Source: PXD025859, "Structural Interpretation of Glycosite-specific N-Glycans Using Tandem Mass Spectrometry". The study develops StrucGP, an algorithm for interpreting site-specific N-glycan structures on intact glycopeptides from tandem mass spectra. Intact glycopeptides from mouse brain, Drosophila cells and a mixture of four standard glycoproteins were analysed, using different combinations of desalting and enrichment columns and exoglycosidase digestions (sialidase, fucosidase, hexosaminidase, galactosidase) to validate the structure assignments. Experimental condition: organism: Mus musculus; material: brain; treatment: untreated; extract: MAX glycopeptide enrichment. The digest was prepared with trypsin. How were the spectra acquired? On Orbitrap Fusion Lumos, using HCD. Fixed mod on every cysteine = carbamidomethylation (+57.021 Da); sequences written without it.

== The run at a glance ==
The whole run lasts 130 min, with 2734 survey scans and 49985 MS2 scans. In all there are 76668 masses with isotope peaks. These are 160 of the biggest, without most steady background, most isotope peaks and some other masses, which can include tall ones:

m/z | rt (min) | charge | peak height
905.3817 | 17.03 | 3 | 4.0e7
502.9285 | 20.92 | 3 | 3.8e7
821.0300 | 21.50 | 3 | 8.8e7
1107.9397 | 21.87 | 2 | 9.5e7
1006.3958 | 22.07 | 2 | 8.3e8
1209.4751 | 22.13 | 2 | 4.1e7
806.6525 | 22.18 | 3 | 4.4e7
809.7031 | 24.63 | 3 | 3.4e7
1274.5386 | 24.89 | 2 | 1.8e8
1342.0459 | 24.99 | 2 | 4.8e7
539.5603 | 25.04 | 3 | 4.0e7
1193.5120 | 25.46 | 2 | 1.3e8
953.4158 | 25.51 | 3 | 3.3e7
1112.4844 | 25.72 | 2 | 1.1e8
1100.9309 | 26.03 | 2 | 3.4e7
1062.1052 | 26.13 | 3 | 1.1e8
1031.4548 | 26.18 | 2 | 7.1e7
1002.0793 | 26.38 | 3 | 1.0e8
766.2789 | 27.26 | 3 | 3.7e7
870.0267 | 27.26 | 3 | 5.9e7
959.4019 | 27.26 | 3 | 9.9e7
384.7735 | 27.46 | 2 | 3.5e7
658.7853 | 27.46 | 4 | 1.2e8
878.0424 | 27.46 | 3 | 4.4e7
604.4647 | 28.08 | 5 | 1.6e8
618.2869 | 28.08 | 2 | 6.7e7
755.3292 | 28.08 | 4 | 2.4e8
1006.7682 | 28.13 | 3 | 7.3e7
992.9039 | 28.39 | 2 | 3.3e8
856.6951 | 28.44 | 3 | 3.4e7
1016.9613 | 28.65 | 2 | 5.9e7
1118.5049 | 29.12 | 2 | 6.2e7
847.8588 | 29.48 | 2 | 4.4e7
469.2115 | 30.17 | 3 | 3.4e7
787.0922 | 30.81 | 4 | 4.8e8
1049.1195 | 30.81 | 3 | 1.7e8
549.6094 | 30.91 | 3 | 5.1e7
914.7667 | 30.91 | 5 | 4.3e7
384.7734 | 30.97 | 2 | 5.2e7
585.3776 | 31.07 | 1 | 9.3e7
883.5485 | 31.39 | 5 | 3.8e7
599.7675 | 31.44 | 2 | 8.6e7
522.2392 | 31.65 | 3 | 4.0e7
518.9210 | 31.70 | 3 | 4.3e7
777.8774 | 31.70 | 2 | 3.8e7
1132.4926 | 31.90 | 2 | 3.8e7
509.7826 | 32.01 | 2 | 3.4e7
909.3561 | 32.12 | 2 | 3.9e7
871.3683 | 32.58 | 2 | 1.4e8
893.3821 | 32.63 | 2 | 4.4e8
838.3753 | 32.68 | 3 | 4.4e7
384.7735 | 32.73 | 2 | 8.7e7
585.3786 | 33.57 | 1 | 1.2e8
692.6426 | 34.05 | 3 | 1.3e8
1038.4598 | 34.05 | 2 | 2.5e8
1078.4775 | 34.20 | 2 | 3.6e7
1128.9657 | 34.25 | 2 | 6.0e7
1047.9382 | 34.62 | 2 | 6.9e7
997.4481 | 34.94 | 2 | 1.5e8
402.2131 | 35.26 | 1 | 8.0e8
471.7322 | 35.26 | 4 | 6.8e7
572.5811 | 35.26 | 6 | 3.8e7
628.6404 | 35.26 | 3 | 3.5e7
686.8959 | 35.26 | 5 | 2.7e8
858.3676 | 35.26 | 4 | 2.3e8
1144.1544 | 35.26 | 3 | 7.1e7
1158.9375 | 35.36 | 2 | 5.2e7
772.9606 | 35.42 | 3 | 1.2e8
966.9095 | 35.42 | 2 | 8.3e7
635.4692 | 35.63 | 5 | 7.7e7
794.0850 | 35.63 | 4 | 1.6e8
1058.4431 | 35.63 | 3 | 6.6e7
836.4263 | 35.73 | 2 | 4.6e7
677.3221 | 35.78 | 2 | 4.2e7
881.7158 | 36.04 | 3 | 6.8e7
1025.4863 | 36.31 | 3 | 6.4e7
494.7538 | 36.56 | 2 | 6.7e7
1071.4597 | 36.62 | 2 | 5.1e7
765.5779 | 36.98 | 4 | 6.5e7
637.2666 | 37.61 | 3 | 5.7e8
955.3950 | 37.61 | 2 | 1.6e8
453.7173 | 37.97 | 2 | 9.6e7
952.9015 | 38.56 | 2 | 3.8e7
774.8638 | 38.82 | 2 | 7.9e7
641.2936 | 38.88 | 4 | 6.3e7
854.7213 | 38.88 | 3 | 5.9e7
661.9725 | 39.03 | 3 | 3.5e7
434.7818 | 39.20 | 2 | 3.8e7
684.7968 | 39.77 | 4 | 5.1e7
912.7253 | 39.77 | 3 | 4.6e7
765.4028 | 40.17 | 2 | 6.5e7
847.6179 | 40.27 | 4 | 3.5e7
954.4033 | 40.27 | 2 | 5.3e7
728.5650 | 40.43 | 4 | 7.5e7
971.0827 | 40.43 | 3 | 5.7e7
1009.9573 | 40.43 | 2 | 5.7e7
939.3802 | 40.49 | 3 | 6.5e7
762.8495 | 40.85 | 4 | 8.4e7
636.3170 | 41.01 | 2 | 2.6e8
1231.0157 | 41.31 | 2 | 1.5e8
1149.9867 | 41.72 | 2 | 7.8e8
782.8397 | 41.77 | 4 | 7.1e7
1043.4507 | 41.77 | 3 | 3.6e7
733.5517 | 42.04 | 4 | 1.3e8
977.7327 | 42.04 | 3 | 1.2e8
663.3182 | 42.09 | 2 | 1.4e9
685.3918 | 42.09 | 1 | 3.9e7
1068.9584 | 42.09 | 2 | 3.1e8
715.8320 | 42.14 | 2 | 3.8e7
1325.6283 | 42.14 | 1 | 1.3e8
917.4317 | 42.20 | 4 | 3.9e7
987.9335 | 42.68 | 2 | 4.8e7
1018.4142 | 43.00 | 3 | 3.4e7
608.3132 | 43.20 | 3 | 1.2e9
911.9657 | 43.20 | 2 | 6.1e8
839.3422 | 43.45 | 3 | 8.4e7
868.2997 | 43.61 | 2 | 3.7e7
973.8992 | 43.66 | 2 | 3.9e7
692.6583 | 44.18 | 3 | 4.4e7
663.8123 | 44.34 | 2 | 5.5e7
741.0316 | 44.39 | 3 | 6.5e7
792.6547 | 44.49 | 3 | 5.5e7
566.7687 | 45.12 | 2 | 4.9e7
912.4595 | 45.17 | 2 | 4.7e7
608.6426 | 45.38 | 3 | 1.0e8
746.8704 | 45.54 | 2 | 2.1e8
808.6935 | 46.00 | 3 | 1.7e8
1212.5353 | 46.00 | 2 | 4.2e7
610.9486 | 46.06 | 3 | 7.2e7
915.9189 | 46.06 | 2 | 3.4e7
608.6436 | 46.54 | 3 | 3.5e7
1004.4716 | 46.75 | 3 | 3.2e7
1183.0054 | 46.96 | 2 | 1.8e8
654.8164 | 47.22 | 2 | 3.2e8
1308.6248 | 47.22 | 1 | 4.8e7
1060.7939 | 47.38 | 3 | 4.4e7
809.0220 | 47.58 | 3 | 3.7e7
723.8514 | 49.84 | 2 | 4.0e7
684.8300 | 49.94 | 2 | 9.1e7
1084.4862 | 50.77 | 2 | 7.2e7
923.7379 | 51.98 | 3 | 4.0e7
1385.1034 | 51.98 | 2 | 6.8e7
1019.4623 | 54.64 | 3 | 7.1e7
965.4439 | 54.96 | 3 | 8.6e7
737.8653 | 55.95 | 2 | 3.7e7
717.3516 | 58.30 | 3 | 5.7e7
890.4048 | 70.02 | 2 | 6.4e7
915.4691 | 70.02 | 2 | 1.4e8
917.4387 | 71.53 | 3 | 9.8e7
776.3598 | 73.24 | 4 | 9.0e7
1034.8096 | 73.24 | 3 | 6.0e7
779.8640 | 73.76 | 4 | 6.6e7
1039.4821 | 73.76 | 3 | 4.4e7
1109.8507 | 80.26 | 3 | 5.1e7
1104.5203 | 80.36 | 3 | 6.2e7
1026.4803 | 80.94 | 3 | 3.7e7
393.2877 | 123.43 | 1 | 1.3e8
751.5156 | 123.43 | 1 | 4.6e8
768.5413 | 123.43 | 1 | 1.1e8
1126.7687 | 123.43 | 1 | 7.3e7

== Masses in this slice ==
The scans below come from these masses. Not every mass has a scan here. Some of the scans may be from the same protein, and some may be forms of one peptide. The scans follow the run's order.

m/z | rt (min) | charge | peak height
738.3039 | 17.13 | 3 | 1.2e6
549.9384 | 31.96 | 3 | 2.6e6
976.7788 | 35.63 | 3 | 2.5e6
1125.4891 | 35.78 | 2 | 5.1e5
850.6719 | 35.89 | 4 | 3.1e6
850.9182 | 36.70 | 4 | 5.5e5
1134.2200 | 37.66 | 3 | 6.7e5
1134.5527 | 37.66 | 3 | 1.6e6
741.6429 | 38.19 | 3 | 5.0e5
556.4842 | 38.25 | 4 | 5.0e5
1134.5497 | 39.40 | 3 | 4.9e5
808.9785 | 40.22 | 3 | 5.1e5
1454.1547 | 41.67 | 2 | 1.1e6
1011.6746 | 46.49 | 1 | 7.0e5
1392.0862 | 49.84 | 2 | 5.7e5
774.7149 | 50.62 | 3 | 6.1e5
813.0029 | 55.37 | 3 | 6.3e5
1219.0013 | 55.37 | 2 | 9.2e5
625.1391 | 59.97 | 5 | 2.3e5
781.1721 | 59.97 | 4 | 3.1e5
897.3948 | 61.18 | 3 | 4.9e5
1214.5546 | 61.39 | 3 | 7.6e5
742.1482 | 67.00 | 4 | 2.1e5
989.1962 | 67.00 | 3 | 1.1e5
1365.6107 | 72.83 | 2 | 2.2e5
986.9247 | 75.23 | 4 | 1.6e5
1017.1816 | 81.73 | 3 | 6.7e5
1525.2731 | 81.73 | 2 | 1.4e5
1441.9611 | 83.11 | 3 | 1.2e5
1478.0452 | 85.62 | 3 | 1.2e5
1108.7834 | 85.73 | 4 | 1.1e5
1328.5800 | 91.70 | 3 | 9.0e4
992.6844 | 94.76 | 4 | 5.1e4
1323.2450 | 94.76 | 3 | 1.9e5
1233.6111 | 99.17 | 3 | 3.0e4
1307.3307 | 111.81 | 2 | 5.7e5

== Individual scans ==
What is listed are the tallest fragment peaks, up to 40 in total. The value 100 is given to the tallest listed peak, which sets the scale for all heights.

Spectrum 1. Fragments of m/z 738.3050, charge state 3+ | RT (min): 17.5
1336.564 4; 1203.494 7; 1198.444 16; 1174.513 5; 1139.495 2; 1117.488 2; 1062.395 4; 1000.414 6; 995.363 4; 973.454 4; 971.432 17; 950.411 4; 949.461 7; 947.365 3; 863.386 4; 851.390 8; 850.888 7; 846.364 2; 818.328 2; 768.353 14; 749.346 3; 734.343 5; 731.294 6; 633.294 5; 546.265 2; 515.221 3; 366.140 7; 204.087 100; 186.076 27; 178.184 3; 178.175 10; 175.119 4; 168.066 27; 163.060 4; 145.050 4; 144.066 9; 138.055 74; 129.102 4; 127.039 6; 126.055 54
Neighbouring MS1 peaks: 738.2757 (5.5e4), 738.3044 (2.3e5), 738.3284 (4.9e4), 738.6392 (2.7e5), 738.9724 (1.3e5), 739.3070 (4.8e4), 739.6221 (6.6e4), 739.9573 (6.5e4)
What it could be:
- RENDTDSEDNSSETSNQER - 0.90
Source protein: Cullin-4B (Cul4b, A2A432)
Identified fragments:
731.294 b6
734.343 y6
633.294 y5
175.119 y1
1062.395 b9
950.411 y8
863.386 y7
947.365 b8
515.221 b4
846.364 y7-NH3
818.328 b7
546.265 y4

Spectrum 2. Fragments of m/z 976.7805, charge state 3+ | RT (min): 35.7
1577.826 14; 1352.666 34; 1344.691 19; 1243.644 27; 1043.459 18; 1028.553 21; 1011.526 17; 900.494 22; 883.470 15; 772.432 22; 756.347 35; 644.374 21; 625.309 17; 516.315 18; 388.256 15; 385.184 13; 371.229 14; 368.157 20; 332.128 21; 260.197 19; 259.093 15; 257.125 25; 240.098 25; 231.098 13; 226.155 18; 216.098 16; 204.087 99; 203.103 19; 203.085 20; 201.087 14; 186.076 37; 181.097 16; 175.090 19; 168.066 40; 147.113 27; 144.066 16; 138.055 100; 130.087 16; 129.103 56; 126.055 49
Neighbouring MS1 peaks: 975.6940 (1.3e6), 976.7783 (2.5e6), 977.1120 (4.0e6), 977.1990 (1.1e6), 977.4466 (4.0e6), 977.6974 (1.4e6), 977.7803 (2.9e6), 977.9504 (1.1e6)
What it could be:
- MAEESSSSSSSSSPTAATSQQQQQQQLK - 0.90
Source protein: Cullin-4B (Cul4b, A2A432)
Identified fragments:
129.103 y1-H2O
147.113 y1
1243.644 y10
772.432 y6
900.494 y7
644.374 y5
1028.553 y8
332.128 b3
203.085 b2
175.090 a2
260.197 y2
1344.691 y11
516.315 y4
1011.526 y8-NH3
130.087 y1-NH3
883.470 y7-NH3
388.256 y3
371.229 y3-NH3
385.184 int. QQQ

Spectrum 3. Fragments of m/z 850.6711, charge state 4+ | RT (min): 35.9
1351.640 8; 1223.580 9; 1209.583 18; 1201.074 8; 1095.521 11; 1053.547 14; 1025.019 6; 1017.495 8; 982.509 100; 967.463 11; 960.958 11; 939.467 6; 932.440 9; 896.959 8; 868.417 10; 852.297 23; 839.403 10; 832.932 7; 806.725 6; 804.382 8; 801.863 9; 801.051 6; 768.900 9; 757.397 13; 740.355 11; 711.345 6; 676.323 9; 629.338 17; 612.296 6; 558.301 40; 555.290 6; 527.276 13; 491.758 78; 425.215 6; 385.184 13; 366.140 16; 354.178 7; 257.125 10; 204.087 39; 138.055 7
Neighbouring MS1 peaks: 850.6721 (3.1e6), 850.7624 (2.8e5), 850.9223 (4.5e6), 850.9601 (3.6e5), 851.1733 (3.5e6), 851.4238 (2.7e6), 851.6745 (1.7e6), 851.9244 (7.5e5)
What it could be:
- QPQTQQQQQQQQQQQGLGQQAPQQAPSQAR - 0.65
- PQQTQQQQQQQQQQQGLGQQAPQQAPSQAR - 0.30
These differ by one swap of neighbours.
Source protein: Protein bassoon (Bsn, O88737), if the peptide is right
Identified fragments under the best match:
982.509 y9
491.758 y9²⁺
558.301 y5
629.338 y6
1053.547 y10
757.397 y7
385.184 int. QQQ
527.276 y10²⁺
967.463 b8
1095.521 b9
839.403 b7
257.125 int. QQ
1223.580 b10
768.900 y15²⁺
896.959 y17²⁺
1351.640 b11
354.178 b3
832.932 y16²⁺
711.345 b6
425.215 int. QQAP
1025.019 y19²⁺
939.467 a8

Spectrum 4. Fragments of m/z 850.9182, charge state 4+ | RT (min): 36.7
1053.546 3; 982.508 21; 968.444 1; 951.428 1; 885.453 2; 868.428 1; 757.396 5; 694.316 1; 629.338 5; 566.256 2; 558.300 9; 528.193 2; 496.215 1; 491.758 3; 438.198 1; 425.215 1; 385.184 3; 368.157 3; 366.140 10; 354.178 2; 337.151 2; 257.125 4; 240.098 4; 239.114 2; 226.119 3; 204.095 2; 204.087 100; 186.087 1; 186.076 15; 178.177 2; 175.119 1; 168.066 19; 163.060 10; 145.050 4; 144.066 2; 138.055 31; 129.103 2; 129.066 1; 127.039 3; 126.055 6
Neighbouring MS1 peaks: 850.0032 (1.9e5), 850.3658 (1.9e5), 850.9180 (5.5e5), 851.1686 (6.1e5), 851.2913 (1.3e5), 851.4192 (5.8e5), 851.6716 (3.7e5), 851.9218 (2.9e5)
What it could be:
- QPQTQQQQ(+0.98)QQQQQQQGLGQQAPQQAPSQAR - 0.25
- QPQTQQQ(+0.98)QQQQQQQQGLGQQAPQQAPSQAR - 0.20
- QPQTQQ(+0.98)QQQQQQQQQGLGQQAPQQAPSQAR - 0.15
- QPQTQ(+0.98)QQQQQQQQQQGLGQQAPQQAPSQAR - 0.15
- none of these - 0.25
These differ only in where the modification sits.
Source protein: Protein bassoon (Bsn, O88737), if the peptide is right
Identified fragments under the best match:
982.508 y9
558.300 y5
629.338 y6
757.396 y7
491.758 y9²⁺
226.119 b2
1053.546 y10
385.184 int. QQQ
354.178 b3
337.151 b3-NH3
885.453 y8
566.256 b5-NH3
868.428 y8-NH3
438.198 b4-NH3
425.215 int. QQAP
694.316 b6-NH3
175.119 y1
968.444 b8

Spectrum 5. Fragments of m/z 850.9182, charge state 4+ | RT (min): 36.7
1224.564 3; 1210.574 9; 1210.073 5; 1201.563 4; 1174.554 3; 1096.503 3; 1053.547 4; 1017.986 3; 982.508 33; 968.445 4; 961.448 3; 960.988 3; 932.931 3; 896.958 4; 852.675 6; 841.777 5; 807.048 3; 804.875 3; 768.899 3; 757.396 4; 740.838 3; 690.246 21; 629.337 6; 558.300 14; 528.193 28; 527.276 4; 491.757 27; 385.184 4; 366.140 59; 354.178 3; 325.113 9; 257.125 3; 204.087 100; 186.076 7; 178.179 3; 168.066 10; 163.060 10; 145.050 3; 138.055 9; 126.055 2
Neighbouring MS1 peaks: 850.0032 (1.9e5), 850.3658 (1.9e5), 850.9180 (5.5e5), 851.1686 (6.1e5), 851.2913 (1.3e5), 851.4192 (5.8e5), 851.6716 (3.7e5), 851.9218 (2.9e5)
What it could be:
- QPQTQQ(+0.98)QQQQQQQQQGLGQQAPQQAPSQAR - 0.20
- QPQTQQQQ(+0.98)QQQQQQQGLGQQAPQQAPSQAR - 0.20
- QPQTQQQ(+0.98)QQQQQQQQGLGQQAPQQAPSQAR - 0.20
- QPQTQ(+0.98)QQQQQQQQQQGLGQQAPQQAPSQAR - 0.20
- none of these - 0.20
These differ only in where the modification sits.
Source protein: Protein bassoon (Bsn, O88737), if the peptide is right
Identified fragments under the best match:
982.508 y9
491.757 y9²⁺
558.300 y5
629.337 y6
385.184 int. QQQ
1053.547 y10
527.276 y10²⁺
757.396 y7
968.445 b8
896.958 y17²⁺
1224.564 b10
1096.503 b9
768.899 y15²⁺
960.988 y18²⁺
354.178 b3

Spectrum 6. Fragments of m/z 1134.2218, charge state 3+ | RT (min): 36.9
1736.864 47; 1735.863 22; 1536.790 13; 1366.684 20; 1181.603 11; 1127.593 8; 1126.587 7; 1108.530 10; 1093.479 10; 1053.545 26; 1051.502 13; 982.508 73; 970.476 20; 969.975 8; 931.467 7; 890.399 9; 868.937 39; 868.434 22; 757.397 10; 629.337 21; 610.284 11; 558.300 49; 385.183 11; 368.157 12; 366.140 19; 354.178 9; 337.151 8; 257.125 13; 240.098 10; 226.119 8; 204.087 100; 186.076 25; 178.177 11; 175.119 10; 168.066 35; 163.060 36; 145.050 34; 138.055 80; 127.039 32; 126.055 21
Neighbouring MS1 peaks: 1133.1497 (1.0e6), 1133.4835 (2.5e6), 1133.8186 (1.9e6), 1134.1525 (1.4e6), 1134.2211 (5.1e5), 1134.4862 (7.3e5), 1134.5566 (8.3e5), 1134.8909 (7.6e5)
What it could be:
- QPQTQQQ(+0.98)QQQQQQQQGLGQQAPQQAPSQAR - 0.10
- QPQTQQ(+0.98)QQQQQQQQQGLGQQAPQQAPSQAR - 0.05
- QPQTQQQQ(+0.98)QQQQQQQGLGQQAPQQAPSQAR - 0.05
- QPQTQQQQQ(+0.98)QQQQQQGLGQQAPQQAPSQAR - 0.05
- none of these - 0.75
These differ only in where the modification sits.
Source protein: Protein bassoon (Bsn, O88737), if the peptide is right
Identified fragments under the best match:
982.508 y9
558.300 y5
1053.545 y10
868.434 y8-NH3
629.337 y6
1366.684 y13
1536.790 y15
385.183 int. QQQ
1181.603 y11
175.119 y1
757.397 y7
354.178 b3
337.151 b3-NH3
226.119 b2

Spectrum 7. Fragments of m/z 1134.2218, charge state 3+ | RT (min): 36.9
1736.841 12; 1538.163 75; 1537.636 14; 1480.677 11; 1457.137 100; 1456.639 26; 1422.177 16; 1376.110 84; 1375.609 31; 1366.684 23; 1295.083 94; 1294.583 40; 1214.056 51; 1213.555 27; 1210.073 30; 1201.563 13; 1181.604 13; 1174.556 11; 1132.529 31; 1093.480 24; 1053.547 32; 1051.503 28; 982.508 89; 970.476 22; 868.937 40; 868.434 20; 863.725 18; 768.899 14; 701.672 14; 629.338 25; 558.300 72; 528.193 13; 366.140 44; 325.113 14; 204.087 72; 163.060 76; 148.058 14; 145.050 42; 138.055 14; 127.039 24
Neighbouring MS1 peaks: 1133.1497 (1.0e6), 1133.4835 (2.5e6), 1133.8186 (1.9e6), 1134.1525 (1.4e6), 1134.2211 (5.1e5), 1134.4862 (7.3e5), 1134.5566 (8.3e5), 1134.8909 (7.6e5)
What it could be:
- QPQTQQQ(+0.98)QQQQQQQQGLGQQAPQQAPSQAR - 0.10
- QPQTQQ(+0.98)QQQQQQQQQGLGQQAPQQAPSQAR - 0.10
- QPQTQQQQ(+0.98)QQQQQQQGLGQQAPQQAPSQAR - 0.10
- QPQTQQQQQ(+0.98)QQQQQQGLGQQAPQQAPSQAR - 0.10
- none of these - 0.60
These differ only in where the modification sits.
Source protein: Protein bassoon (Bsn, O88737), if the peptide is right
Identified fragments under the best match:
982.508 y9
558.300 y5
1053.547 y10
629.338 y6
1366.684 y13
868.434 y8-NH3
768.899 y15²⁺
1181.604 y11
1480.677 b12

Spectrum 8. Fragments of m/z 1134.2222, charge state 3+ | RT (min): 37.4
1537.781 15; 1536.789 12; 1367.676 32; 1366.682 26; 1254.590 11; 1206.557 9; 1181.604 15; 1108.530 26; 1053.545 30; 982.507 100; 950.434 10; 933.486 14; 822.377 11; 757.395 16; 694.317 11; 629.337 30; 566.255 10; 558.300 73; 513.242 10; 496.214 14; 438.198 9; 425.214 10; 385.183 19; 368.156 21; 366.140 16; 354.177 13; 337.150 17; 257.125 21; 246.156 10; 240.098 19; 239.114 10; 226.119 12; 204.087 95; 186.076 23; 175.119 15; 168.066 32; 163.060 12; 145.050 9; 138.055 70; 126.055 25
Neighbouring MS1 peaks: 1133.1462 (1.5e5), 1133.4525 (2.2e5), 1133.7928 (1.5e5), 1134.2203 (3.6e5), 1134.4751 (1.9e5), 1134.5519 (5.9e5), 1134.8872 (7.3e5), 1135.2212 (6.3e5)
What it could be:
- QPQTQQQQQQQQQQQGLGQQAPQQAPSQAR at M+1 - 0.10
- QPQTQQQQQQQQQ(+0.98)QQGLGQQAPQQAPSQAR - 0.10
- QPQTQQQQQQQQ(+0.98)QQQGLGQQAPQQAPSQAR - 0.10
- QPQTQQQQQQQ(+0.98)QQQQGLGQQAPQQAPSQAR - 0.10
- none of these - 0.60
Source protein: Protein bassoon (Bsn, O88737), if the peptide is right
Identified fragments under the best match:
982.507 y9
558.300 y5
1367.676 y13 iso1
629.337 y6
1053.545 y10
1366.682 y13
257.125 int. QQ
385.183 int. QQQ
337.150 b3-NH3
757.395 y7
1537.781 y15 iso1
1181.604 y11
175.119 y1
354.177 b3
1536.789 y15
226.119 b2
694.317 b6-NH3
822.377 b7-NH3
425.214 int. QQAP
566.255 b5-NH3
246.156 y2
950.434 b8-NH3
513.242 int. QQQQ
438.198 b4-NH3
1206.557 b10-NH3

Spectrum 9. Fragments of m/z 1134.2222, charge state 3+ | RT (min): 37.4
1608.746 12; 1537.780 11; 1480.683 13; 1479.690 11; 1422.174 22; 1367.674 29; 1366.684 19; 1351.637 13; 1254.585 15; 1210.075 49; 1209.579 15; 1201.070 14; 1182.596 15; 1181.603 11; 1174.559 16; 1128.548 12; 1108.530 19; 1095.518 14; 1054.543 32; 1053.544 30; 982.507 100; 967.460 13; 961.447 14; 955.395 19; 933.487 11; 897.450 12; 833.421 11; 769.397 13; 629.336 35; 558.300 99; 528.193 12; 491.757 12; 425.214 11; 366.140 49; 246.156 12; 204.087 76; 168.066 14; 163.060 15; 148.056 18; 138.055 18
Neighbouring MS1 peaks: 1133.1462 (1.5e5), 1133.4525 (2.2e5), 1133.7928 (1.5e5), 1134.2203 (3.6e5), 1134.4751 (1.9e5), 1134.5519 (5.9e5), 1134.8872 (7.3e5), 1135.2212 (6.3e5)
What it could be:
- QPQTQQQQQQQQQQQGLGQ(+0.98)QAPQQAPSQAR - 0.45
- QPQTQQQQQQQQQQQGLGQQ(+0.98)APQQAPSQAR - 0.20
- QPQTQQQQQQQQQQQ(+0.98)GLGQQAPQQAPSQAR - 0.10
- none of these - 0.25
These differ only in where the modification sits.
Source protein: Protein bassoon (Bsn, O88737), if the peptide is right
Identified fragments under the best match:
982.507 y9
558.300 y5
629.336 y6
1054.543 y10 iso1
1053.544 y10
1367.674 y13
1095.518 b9
769.397 y15²⁺
1480.683 b12 iso1
1351.637 b11
967.460 b8
491.757 y9²⁺
1128.548 parent-NH3³⁺
897.450 y17²⁺
246.156 y2
425.214 int. QAPQ
1181.603 y11
1537.780 y15
833.421 y16²⁺
1479.690 b12

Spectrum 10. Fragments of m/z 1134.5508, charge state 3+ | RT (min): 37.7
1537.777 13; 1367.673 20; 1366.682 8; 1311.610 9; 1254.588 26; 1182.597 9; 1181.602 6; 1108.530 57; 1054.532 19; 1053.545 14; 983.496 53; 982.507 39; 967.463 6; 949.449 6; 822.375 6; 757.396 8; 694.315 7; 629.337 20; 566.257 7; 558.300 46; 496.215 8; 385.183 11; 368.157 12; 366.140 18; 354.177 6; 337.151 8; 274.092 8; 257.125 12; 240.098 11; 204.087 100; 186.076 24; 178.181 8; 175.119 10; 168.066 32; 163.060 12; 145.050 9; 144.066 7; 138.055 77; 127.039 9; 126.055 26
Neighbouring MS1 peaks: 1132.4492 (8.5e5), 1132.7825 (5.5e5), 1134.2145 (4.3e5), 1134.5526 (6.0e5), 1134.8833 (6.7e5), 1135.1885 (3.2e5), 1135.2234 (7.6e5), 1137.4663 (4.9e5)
What it could be:
- QPQTQQQQQQQQQQQGLGQQAPQ(+0.98)QAPSQAR at M+1 - 0.15
- QPQTQQQQQQQ(+0.98)QQQQGLGQQAPQ(+0.98)QAPSQAR - 0.10
- QPQTQQQQQQQQQ(+0.98)QQGLGQQAPQ(+0.98)QAPSQAR - 0.10
- QPQTQQQQQQQQ(+0.98)QQQGLGQQAPQ(+0.98)QAPSQAR - 0.10
- none of these - 0.55
Source protein: Protein bassoon (Bsn, O88737), if the peptide is right
Identified fragments under the best match:
983.496 y9
558.300 y5
629.337 y6
1367.673 y13
1054.532 y10
1537.777 y15
385.183 int. QQQ
175.119 y1
1182.597 y11
757.396 y7
337.151 b3-NH3
694.315 b6-NH3
566.257 b5-NH3
949.449 b8-H2O
822.375 b7-NH3
967.463 b8
354.177 b3

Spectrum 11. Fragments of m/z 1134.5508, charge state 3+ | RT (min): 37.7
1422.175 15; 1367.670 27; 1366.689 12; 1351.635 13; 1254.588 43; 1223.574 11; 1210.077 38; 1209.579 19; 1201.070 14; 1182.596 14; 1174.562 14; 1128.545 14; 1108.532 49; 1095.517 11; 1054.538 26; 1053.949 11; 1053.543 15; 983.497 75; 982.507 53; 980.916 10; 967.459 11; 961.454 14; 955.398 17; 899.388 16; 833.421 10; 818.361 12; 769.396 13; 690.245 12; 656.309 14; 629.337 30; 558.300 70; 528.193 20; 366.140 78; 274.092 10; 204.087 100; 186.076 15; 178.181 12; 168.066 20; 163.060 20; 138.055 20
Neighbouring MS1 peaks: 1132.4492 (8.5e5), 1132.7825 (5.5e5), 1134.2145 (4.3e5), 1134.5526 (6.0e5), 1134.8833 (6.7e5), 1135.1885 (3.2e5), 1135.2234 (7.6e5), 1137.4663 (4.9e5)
What it could be:
- QPQTQQQQQQQQQQQGLGQQAPQ(+0.98)QAPSQAR at M+1 - 0.20
- QPQTQQQQQQQQQQ(+0.98)QGLGQQAPQ(+0.98)QAPSQAR - 0.15
- QPQTQQQQQQQQQ(+0.98)QQGLGQQAPQ(+0.98)QAPSQAR - 0.10
- QPQTQQQQQQQQ(+0.98)QQQGLGQQAPQ(+0.98)QAPSQAR - 0.10
- none of these - 0.45
Source protein: Protein bassoon (Bsn, O88737), if the peptide is right
Identified fragments under the best match:
983.497 y9
558.300 y5
629.337 y6
1367.670 y13
1054.538 y10
1182.596 y11
1128.545 parent-NH3³⁺
1351.635 b11
769.396 y15²⁺
967.459 b8
1223.574 b10
1095.517 b9
833.421 y16²⁺

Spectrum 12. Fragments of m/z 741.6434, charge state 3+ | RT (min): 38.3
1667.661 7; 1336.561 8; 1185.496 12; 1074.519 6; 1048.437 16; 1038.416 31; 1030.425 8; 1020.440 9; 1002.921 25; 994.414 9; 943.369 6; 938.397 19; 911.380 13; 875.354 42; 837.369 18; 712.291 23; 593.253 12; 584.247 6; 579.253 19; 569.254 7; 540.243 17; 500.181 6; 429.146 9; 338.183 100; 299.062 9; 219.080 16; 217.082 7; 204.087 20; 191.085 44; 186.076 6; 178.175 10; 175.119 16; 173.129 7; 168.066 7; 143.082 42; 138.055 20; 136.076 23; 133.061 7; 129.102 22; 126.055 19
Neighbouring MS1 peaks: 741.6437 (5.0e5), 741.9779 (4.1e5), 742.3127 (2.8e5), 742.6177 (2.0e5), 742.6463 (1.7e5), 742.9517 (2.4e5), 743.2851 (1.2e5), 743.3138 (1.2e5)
What it could be:
- SMESN(+0.98)GRPSTHYYGDSDYR - 0.95
Source protein: Protein bassoon (Bsn, O88737)
Identified fragments:
338.183 y2
191.085 a2
875.354 y7
1038.416 y8
1002.921 y17²⁺
136.076 imm Y
712.291 y6
938.397 y16²⁺
837.369 y14²⁺
540.243 y4
1048.437 b10
219.080 b2
175.119 y1
593.253 b11²⁺
1185.496 b11
994.414 y17-NH3²⁺
1020.440 a10
1030.425 b10-H2O
217.082 int. ES
584.247 b11-H2O²⁺
943.369 b17²⁺

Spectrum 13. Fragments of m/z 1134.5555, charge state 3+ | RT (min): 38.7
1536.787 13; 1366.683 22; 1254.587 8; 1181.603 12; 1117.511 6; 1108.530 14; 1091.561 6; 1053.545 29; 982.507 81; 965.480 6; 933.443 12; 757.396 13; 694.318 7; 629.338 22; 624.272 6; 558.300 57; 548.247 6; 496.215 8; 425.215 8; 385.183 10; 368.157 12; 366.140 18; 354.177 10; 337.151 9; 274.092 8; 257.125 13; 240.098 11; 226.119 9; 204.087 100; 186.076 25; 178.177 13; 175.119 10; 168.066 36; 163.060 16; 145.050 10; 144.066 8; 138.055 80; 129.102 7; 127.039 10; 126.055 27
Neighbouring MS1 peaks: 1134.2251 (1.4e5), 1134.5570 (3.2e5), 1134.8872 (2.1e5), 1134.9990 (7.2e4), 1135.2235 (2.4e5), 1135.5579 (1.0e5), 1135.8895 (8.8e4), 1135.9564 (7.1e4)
What it could be:
- QPQTQQQQQQQQ(+0.98)QQQGLGQQAPQQAPSQAR at M+1 - 0.45
- QPQTQQQQQQQQQQ(+0.98)QGLGQQAPQQAPSQAR at M+1 - 0.35
- none of these - 0.20
Source protein: Protein bassoon (Bsn, O88737), if the peptide is right
Identified fragments under the best match:
982.507 y9
558.300 y5
1053.545 y10
629.338 y6
1366.683 y13
1536.787 y15
757.396 y7
1181.603 y11
354.177 b3
175.119 y1
385.183 int. QQQ
337.151 b3-NH3
226.119 b2
425.215 int. QQAP
694.318 b6-NH3
965.480 y9-NH3

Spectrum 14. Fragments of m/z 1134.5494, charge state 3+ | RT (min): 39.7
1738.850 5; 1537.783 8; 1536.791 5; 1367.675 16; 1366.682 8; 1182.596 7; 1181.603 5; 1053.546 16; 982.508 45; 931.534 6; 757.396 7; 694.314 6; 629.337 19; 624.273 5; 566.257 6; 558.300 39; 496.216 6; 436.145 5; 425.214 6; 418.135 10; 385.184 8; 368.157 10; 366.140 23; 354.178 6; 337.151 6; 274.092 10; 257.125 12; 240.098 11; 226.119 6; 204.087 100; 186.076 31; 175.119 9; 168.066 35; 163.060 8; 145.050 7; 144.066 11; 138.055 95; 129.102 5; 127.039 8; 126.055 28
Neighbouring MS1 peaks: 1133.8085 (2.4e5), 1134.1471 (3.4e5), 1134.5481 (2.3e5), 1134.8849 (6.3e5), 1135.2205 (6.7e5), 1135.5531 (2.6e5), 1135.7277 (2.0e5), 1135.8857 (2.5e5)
What it could be: no peptide assigned

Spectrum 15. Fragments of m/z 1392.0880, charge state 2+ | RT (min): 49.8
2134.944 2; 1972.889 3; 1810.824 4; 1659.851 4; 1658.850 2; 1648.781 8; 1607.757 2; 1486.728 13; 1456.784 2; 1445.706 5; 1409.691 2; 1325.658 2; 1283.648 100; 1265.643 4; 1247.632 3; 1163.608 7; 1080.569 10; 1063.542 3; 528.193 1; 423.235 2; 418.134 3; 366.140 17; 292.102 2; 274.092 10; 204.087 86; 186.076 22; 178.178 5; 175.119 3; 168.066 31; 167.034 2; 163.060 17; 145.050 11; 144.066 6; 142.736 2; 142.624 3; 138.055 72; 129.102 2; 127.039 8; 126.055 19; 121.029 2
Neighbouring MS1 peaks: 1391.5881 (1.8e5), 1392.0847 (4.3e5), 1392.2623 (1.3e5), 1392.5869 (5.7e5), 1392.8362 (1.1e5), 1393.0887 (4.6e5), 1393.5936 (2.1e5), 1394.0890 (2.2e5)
What it could be:
- LSITNETFR carrying about 1703 Da of N-glycan of unsettled composition - 0.90
Source protein: TM2 domain-containing protein 1 (Tm2d1, Q99MB3)
Identified fragments:
1283.648 Y1
204.087 ox HexNAc
138.055 ox HexNAc fragment
168.066 ox HexNAc-2H2O
186.076 ox HexNAc-H2O
366.140 ox HexHexNAc
1486.728 Y2
1080.569 Y0
1648.781 Y3
144.066 ox HexNAc fragment
1810.824 Y4
175.119 y1
1972.889 Y5
423.235 y3
528.193 ox Hex2HexNAc

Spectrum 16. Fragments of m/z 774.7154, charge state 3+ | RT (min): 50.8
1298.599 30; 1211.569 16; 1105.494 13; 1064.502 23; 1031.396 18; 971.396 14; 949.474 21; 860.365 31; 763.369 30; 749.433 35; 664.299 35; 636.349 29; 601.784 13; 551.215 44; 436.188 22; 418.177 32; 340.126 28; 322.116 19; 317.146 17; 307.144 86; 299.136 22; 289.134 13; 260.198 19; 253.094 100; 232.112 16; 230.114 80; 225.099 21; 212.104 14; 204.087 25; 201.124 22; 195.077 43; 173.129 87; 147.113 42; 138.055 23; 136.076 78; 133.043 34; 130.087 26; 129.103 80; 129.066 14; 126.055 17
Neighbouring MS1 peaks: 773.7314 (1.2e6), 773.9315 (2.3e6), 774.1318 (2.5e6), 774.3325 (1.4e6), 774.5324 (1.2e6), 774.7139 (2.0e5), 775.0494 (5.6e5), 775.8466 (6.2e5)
What it could be:
- GLHGSALIINTQEQGPDEGEEK - 0.60
- none of these - 0.40
Source protein: Amyloid beta precursor protein binding family B member 1 (Apbb1, Q9QXJ1), if the peptide is right
Identified fragments:
129.103 y1-H2O
147.113 y1
749.433 b8
860.365 y8
636.349 b7
130.087 y1-NH3
971.396 y9-NH3

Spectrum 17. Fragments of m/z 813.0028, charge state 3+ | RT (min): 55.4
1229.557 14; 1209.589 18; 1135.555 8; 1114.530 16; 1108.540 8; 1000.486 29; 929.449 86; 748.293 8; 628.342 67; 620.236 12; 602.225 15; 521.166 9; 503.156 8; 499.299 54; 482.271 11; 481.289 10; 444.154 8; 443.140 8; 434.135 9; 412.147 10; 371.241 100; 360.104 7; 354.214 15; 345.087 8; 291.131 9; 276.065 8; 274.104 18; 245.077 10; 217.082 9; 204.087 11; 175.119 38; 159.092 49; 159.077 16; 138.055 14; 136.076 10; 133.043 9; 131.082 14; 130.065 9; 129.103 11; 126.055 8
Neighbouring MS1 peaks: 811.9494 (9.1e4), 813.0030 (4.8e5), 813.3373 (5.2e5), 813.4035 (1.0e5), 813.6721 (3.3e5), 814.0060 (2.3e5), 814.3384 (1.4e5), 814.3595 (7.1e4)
What it could be:
- SADCSVQTDDEDNADWEQPVR - 0.99
Source protein: Protein bassoon (Bsn, O88737)
Identified fragments:
371.241 y3
929.449 y7
628.342 y5
499.299 y4
159.092 imm W
175.119 y1
1000.486 y8
274.104 b3
1114.530 y9
159.077 b2
354.214 y3-NH3
602.225 b6-H2O
131.082 a2
1229.557 y10
620.236 b6
482.271 y4-NH3
245.077 int. DE
481.289 y4-H2O
521.166 b5
133.043 imm C(cam)
217.082 int. TD
434.135 b4
276.065 int. DC
503.156 b5-H2O
748.293 b7
360.104 int. DDE

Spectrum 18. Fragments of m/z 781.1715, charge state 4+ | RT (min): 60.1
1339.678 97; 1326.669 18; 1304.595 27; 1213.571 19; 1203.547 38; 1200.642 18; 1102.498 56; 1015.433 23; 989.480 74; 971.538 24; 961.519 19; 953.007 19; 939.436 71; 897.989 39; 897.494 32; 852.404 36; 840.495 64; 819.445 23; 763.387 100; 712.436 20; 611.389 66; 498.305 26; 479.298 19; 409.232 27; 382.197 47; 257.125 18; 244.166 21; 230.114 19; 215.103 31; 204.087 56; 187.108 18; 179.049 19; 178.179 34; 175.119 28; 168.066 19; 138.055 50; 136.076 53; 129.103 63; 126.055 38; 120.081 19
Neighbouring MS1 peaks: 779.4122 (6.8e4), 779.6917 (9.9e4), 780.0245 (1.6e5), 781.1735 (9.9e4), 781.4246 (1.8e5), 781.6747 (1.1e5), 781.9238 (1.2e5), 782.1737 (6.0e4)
What it could be:
- RDILITQMGTAQGVGLKPGPVPEPGAEPHR - 0.90
Source protein: Protein bassoon (Bsn, O88737)
Identified fragments:
763.387 y7
1339.678 y13
989.480 y9
611.389 b5
840.495 b7
382.197 y7²⁺
897.989 y18²⁺ iso1
897.494 y18²⁺
175.119 y1
409.232 y3
498.305 b4
971.538 b8
819.445 y16²⁺
712.436 b6
961.519 y19²⁺
230.114 int. TQ
953.007 y19-NH3²⁺
1200.642 b11
Probable co-eluting peptide: AGQTTYSGVVDCFR (2+), giving b3 257.125, y7 852.404, y8 939.436, y9 1102.498, y10 1203.547, y11 1304.595

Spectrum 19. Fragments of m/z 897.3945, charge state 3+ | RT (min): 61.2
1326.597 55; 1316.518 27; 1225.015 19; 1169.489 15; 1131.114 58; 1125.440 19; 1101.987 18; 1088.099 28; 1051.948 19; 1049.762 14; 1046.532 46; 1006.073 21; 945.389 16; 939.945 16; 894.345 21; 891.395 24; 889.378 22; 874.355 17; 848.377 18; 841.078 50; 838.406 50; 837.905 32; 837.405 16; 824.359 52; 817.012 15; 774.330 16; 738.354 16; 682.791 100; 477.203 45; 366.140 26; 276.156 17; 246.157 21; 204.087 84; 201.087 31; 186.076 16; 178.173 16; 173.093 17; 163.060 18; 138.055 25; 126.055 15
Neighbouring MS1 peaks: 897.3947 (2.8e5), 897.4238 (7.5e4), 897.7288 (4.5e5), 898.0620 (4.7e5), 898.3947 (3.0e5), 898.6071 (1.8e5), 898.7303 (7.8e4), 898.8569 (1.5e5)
What it could be:
- GAISCVNVHICDSPFHCTMEEAR - 0.60
- none of these - 0.40
Source protein: Inorganic pyrophosphatase 2, mitochondrial (Ppa2, Q91VM9), if the peptide is right
Identified fragments:
682.791 y11²⁺
1326.597 b12
891.395 parent-H2O³⁺
246.157 y2
1225.015 y20²⁺
1051.948 y17²⁺
945.389 y15²⁺
817.012 y20³⁺

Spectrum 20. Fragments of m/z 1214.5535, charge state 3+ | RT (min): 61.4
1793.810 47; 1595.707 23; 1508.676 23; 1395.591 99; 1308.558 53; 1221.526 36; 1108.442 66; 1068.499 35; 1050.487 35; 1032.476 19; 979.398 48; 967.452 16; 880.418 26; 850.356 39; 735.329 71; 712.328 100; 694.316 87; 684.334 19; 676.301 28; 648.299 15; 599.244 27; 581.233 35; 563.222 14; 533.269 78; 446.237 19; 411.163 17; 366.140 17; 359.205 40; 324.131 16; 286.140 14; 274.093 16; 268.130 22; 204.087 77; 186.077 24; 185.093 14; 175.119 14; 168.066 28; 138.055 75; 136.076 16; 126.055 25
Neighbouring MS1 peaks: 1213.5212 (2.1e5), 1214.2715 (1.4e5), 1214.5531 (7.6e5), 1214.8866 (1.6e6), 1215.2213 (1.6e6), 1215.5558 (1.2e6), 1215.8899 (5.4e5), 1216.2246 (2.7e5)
What it could be:
- GEHSSTLPASTPSYTSGTSPTSLSSLEEDSDSSPSR - 0.99
Source protein: Protein bassoon (Bsn, O88737)
Identified fragments:
712.328 b7
1395.591 y13
694.316 b7-H2O
533.269 y5
735.329 y7
1108.442 y10
1308.558 y12
979.398 y9
1793.810 y17
359.205 y3
850.356 y8
1221.526 y11
581.233 b6-H2O
1050.487 b11-H2O
1068.499 b11
599.244 b6
880.418 b9
1508.676 y14
1595.707 y15
268.130 int. STP-H2O
684.334 a7
446.237 y4
411.163 b4
324.131 b3
967.452 b10
136.076 imm Y
648.299 y6
185.093 int. PS
175.119 y1
286.140 int. STP

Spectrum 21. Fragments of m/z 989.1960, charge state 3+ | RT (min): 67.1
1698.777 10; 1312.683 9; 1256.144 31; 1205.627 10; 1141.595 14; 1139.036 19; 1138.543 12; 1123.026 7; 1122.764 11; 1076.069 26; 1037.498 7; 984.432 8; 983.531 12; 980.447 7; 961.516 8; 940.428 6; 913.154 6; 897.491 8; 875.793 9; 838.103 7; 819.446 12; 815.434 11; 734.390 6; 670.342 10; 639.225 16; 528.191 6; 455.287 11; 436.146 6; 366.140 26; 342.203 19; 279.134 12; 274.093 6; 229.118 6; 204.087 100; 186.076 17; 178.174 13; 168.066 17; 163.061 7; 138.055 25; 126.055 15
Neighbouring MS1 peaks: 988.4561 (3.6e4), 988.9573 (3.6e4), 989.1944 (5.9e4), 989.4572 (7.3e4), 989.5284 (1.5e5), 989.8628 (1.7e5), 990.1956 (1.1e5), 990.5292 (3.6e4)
Against scan 18, the neutral mass is about 156.09 Da lighter. Shared peaks include scan 18's y16²⁺, y18²⁺ and y19²⁺. Moved by the same mass: scan 18's b5 to 455.287 (b4 here), b8 to 815.434 (b7 here).
What it could be:
- DILITQMGTAQGVGLKPGPVPEPGAEPHR - 0.90
Source protein: Protein bassoon (Bsn, O88737)
Identified fragments:
1256.144 y25²⁺
1076.069 y22²⁺
342.203 b3
1141.595 y23²⁺
819.446 y16²⁺
455.287 b4
815.434 b7
670.342 y13²⁺
1205.627 y24²⁺
1312.683 y26²⁺
961.516 y19²⁺
897.491 y18²⁺
229.118 b2
734.390 y14²⁺
913.154 y27³⁺

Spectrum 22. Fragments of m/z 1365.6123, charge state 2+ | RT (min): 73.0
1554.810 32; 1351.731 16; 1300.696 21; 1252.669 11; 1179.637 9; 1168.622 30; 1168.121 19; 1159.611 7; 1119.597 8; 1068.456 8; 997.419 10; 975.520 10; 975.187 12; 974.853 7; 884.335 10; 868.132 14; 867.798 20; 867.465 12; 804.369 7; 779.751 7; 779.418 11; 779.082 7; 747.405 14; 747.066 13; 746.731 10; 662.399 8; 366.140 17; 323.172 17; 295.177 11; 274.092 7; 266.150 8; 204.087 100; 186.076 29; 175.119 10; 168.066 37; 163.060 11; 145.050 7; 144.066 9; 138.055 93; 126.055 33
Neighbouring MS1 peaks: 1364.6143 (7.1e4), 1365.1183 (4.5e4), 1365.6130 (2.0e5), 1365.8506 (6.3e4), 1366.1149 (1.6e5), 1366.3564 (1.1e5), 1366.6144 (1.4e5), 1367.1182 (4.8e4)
What it could be: no reliable match

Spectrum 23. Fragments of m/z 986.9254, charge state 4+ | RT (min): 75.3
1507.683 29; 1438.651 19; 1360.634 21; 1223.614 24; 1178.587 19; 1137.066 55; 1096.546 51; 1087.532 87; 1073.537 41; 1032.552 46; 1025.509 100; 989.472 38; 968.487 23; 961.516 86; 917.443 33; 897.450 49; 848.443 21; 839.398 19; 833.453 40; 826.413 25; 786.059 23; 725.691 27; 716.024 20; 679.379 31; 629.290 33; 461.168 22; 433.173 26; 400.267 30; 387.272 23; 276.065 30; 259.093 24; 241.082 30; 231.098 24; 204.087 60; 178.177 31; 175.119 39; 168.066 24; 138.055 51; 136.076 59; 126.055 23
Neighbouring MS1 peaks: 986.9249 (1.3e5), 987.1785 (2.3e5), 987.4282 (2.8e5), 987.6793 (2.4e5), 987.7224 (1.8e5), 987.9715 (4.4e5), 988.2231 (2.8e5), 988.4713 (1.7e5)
What it could be:
- EEGYMLDDSHCVVSDSEAYHLGQEETDWFDKPR - 0.60
- none of these - 0.40
Source protein: Protein bassoon (Bsn, O88737), if the peptide is right
Identified fragments:
136.076 imm Y
175.119 y1
241.082 b2-H2O
400.267 y3
1507.683 y12
259.093 b2
231.098 a2
461.168 b4-H2O
848.443 y6
Probable co-eluting peptide: IRDEDKESTFGYVHGVSGPVVTACDMAGAAM(+15.99)YELVR (4+), giving y3 387.272, b5 629.290, y5 679.379, y6 826.413, y7 897.450, y8 968.487, y9 1025.509, y10 1096.546

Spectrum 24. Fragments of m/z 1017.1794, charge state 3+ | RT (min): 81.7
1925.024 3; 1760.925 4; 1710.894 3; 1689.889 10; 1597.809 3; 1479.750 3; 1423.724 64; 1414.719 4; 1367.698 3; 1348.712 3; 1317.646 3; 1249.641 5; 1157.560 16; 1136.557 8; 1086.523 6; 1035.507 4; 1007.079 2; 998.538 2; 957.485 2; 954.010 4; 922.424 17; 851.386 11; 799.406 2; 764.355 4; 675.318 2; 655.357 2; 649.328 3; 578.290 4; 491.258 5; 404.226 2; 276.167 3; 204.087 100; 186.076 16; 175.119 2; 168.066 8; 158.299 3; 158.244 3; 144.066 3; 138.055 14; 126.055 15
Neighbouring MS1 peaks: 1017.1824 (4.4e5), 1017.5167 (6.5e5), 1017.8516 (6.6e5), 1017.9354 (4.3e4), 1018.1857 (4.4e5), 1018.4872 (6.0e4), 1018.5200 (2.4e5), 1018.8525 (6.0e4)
What it could be:
- LVWQQSSQEAPIMVITLASDASSQTR and O-linked sugar of composition HexNAc1 (+203.079 Da), position not fixed by the fragments - 0.90
Source protein: Protein bassoon (Bsn, O88737)
Identified fragments:
204.087 ox HexNAc
1423.724 Y0²⁺
922.424 y9
1157.560 b10
186.076 ox HexNAc-H2O
138.055 ox HexNAc fragment
851.386 y8
1689.889 y16
1136.557 y11
168.066 ox HexNAc-2H2O
1086.523 b9
1249.641 y12
491.258 y4
578.290 y5
764.355 y7
1760.925 y17
1035.507 y10
1317.646 y24²⁺
276.167 y2
1597.809 b14
649.328 y6
1367.698 b12
1710.894 b15
1479.750 y14
1348.712 y13
1925.024 b17
144.066 ox HexNAc fragment
957.485 b8
655.357 b5
404.226 y3
175.119 y1

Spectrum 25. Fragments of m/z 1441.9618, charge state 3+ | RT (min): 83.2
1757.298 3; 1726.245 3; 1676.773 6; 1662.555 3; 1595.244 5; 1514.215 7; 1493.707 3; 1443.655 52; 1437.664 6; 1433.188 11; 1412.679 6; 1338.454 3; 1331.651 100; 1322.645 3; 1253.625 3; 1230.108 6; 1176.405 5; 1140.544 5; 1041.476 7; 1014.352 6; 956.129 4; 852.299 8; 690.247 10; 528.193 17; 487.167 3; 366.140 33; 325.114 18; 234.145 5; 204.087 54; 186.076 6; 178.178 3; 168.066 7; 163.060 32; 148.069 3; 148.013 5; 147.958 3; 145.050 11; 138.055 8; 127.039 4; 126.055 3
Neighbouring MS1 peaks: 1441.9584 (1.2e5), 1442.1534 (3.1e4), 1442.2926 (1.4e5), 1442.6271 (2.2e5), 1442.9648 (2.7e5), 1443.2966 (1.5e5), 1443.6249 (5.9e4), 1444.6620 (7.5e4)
What it could be: no reliable match

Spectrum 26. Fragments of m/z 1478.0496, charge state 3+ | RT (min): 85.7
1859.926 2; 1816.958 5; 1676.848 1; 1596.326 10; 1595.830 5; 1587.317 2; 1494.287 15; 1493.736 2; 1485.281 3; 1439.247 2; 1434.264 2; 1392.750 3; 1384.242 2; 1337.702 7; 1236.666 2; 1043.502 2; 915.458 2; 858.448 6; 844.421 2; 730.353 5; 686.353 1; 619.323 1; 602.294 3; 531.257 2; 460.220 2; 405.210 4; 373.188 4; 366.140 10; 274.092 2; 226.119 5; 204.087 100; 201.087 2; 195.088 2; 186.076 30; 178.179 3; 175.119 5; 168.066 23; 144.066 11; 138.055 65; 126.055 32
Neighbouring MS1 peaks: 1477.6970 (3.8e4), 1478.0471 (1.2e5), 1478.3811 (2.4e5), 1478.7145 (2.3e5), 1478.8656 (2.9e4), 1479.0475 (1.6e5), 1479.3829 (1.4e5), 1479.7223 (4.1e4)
What it could be:
- EAIPQFSAAQKPLLSLEETLNVTER plus an N-glycan near 1648 Da; its composition is open - 0.90
Source protein: Protein tweety homolog 1 (Ttyh1, Q9D3A9)
Identified fragments:
204.087 ox HexNAc
138.055 ox HexNAc fragment
186.076 ox HexNAc-H2O
168.066 ox HexNAc-2H2O
1494.287 Y1²⁺
144.066 ox HexNAc fragment
1596.326 Y2²⁺ iso1
366.140 ox HexHexNAc
1595.830 Y2²⁺
175.119 y1
226.119 int. PQ
373.188 int. PQF
405.210 y3
602.294 int. PQFSAA
1392.750 Y0²⁺
915.458 b9
460.220 int. PQFS
844.421 b8
531.257 int. PQFSA
201.087 b2
686.353 b6
1676.848 Y3²⁺

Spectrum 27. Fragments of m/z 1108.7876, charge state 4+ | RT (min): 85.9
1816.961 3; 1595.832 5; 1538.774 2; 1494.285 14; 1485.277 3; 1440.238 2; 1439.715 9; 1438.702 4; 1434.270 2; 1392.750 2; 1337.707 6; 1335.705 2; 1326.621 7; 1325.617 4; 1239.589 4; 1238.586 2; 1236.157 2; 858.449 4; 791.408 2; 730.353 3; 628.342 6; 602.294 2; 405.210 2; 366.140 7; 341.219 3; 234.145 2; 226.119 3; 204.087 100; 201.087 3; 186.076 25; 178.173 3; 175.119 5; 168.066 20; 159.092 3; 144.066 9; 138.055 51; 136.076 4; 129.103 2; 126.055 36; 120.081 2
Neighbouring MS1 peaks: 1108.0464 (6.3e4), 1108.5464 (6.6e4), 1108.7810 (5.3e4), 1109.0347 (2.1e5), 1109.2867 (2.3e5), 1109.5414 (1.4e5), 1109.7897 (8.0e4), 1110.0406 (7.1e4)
What it could be: no peptide assigned

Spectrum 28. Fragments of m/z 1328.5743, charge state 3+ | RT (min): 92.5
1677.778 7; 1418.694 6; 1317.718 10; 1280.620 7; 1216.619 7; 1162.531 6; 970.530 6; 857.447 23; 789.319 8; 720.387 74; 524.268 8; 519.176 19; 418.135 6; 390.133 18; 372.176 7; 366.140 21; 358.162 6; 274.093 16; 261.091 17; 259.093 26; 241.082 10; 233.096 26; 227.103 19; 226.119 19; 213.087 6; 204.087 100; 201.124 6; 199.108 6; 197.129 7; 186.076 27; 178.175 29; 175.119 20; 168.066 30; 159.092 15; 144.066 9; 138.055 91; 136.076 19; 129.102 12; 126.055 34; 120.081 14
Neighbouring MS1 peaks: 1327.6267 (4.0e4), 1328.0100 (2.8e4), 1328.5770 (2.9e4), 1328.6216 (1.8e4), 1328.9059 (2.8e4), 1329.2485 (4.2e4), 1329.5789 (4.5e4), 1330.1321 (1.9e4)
What it could be: no reliable match

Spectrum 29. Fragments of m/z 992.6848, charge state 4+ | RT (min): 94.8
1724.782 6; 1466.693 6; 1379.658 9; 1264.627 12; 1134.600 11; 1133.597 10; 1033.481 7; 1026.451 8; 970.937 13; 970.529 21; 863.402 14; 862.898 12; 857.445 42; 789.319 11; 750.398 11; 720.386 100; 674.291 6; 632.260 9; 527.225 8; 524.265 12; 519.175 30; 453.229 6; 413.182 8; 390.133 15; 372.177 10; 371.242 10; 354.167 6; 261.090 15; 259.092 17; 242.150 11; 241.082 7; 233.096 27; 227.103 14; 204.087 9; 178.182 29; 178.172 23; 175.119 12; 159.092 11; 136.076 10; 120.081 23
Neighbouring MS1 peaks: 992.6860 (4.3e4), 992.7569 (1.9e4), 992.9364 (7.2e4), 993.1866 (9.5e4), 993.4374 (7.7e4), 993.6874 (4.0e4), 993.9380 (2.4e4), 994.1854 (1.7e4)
What it could be: unknown

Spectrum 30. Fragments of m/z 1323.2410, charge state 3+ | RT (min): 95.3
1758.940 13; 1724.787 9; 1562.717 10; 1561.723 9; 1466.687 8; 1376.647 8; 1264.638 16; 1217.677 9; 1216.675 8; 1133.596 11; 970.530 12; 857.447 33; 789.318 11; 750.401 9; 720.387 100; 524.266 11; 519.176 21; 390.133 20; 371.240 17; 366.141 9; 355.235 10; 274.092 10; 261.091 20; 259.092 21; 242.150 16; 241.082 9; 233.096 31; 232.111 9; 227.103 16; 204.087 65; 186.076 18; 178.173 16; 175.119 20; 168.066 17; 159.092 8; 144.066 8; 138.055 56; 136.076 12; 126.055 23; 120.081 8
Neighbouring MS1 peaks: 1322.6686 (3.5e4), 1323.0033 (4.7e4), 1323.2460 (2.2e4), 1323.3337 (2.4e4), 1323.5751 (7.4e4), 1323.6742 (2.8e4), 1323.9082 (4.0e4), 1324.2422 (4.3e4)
What it could be: no peptide assigned

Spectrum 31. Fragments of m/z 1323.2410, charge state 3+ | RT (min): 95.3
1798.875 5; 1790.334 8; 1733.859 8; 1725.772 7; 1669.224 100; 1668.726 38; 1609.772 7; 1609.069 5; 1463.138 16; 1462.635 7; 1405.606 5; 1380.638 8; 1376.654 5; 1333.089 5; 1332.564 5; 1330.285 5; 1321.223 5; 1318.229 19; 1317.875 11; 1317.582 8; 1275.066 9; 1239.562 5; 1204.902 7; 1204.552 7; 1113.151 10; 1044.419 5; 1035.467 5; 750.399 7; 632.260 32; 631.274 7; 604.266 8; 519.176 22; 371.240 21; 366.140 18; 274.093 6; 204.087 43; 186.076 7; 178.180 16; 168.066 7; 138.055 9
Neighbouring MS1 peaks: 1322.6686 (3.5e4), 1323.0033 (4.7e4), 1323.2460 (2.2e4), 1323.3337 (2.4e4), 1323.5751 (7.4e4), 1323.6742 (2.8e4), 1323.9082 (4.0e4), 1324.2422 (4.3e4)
What it could be:
- CVEELPEWNFDGSSTFQSEGSN(+0.98)SN(+0.98)MYLHPVAMFR - 0.20
- CVEELPEWNFDGSSTFQ(+0.98)SEGSNSN(+0.98)MYLHPVAMFR - 0.15
- CVEELPEWNFDGSSTFQ(+0.98)SEGSN(+0.98)SNMYLHPVAMFR - 0.15
- none of these - 0.50
These differ only in where the modification sits.
Source protein: a variant or close relative of Glutamine synthetase (Glul, P15105), if the peptide is right
Identified fragments under the best match:
1669.224 y29²⁺
1668.726 y14
1463.138 y26²⁺
1275.066 y23²⁺
1317.582 parent-NH3³⁺
1725.772 y15
631.274 b5
1332.564 y24²⁺
1035.467 y18²⁺

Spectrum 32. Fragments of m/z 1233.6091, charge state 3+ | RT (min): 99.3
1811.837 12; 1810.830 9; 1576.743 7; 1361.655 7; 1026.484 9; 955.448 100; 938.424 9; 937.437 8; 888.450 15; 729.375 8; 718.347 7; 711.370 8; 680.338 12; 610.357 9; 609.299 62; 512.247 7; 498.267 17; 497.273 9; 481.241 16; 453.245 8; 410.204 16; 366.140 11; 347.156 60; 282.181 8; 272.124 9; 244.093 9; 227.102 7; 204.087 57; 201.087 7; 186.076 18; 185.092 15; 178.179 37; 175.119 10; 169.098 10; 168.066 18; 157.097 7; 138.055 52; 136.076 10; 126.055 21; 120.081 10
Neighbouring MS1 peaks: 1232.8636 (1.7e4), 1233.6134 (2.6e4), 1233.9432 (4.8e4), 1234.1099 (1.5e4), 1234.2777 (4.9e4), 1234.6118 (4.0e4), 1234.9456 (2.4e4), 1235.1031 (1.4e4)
What it could be:
- AEAVATSVLTQMADQSTEPALSQIVMAPPSQAQPSGS - 0.60
- none of these - 0.40
Source protein: Cyclic AMP-dependent transcription factor ATF-2 (Atf2, P16951), if the peptide is right
Identified fragments:
955.448 y10
609.299 int. PPSQAQ
347.156 y4
481.241 int. PPSQA
410.204 int. PPSQ
497.273 int. PALSQ
1026.484 y11
610.357 int. PALSQI
272.124 b3
938.424 y10-NH3
729.375 b8
282.181 int. PAL
711.370 b8-H2O
937.437 y10-H2O
512.247 int. PSQAQ
201.087 b2

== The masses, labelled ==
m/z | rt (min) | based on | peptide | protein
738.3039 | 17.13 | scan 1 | RENDTDSEDNSSETSNQER | Cul4b
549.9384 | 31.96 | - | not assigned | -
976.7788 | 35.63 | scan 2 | MAEESSSSSSSSSPTAATSQQQQQQQLK | Cul4b
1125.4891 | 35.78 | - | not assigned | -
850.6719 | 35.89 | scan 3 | QPQTQQQQQQQQQQQGLGQQAPQQAPSQAR (uncertain) | Bsn, if the peptide is right
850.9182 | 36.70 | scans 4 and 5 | QPQTQQQQ(+0.98)QQQQQQQGLGQQAPQQAPSQAR (only a guess) | Bsn, if the peptide is right
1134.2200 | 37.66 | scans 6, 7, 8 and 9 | QPQTQQQQQQQQQQQGLGQ(+0.98)QAPQQAPSQAR (only a guess) | Bsn, if the peptide is right
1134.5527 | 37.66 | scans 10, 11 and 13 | QPQTQQQQQQQQ(+0.98)QQQGLGQQAPQQAPSQAR at M+1 (only a guess) | Bsn, if the peptide is right
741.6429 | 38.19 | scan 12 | SMESN(+0.98)GRPSTHYYGDSDYR | Bsn
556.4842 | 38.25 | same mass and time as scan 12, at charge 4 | SMESN(+0.98)GRPSTHYYGDSDYR | Bsn
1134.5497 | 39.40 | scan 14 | not assigned | -
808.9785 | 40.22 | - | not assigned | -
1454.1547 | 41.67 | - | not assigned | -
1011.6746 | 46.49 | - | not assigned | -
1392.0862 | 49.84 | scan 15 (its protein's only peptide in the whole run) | LSITNETFR, glycosylated (about 1703 Da of glycan, composition uncertain) | Tm2d1 (rests on one peptide)
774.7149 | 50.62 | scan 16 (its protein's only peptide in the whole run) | GLHGSALIINTQEQGPDEGEEK (uncertain) | Apbb1, if the peptide is right (rests on one peptide)
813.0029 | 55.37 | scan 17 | SADCSVQTDDEDNADWEQPVR | Bsn
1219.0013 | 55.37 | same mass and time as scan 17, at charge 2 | SADCSVQTDDEDNADWEQPVR | Bsn
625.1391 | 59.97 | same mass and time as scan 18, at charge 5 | RDILITQMGTAQGVGLKPGPVPEPGAEPHR | Bsn
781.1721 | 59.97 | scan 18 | RDILITQMGTAQGVGLKPGPVPEPGAEPHR | Bsn
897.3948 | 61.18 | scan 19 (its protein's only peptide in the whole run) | GAISCVNVHICDSPFHCTMEEAR (uncertain) | Ppa2, if the peptide is right (rests on one peptide)
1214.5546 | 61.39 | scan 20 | GEHSSTLPASTPSYTSGTSPTSLSSLEEDSDSSPSR | Bsn
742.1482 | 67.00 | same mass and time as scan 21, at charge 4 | DILITQMGTAQGVGLKPGPVPEPGAEPHR | Bsn
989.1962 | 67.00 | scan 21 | DILITQMGTAQGVGLKPGPVPEPGAEPHR | Bsn
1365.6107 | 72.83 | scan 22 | not assigned | -
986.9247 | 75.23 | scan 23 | EEGYMLDDSHCVVSDSEAYHLGQEETDWFDKPR (uncertain) | Bsn, if the peptide is right
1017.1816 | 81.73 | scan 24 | LVWQQSSQEAPIMVITLASDASSQTR plus O-linked sugar of composition HexNAc1 (+203.079 Da), site not determined | Bsn
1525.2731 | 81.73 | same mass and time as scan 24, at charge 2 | LVWQQSSQEAPIMVITLASDASSQTR with O-linked sugar of composition HexNAc1 (+203.079 Da) (unlocalised) | Bsn
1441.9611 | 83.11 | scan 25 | not assigned | -
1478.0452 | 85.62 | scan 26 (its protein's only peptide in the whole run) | EAIPQFSAAQKPLLSLEETLNVTER carrying about 1648 Da of N-glycan of unsettled composition | Ttyh1 (rests on one peptide)
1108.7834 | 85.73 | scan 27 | not assigned | -
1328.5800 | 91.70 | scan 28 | not assigned | -
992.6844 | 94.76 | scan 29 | not assigned | -
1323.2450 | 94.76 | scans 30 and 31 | CVEELPEWNFDGSSTFQSEGSN(+0.98)SN(+0.98)MYLHPVAMFR (only a guess) | a variant or close relative of Glul, if the peptide is right
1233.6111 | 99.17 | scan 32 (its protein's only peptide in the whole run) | AEAVATSVLTQMADQSTEPALSQIVMAPPSQAQPSGS (uncertain) | Atf2, if the peptide is right (rests on one peptide)
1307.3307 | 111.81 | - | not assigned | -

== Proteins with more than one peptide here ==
- Scans 1 and 2: 2 peptides of Cullin-4B (Cul4b, A2A432). These scans cover residues 11-29 and 188-215 of its 970 residues.
- Scans 12, 17, 18, 20, 21 and 24: 6 peptides of Protein bassoon (Bsn, O88737). These scans cover residues 987-1022, 1548-1573, 1819-1848, 2615-2635 and 3317-3335 of its 3942 residues. Scans 3, 4, 5, 6, 7, 8, 9, 10, 11, 13 and 23 may belong here too.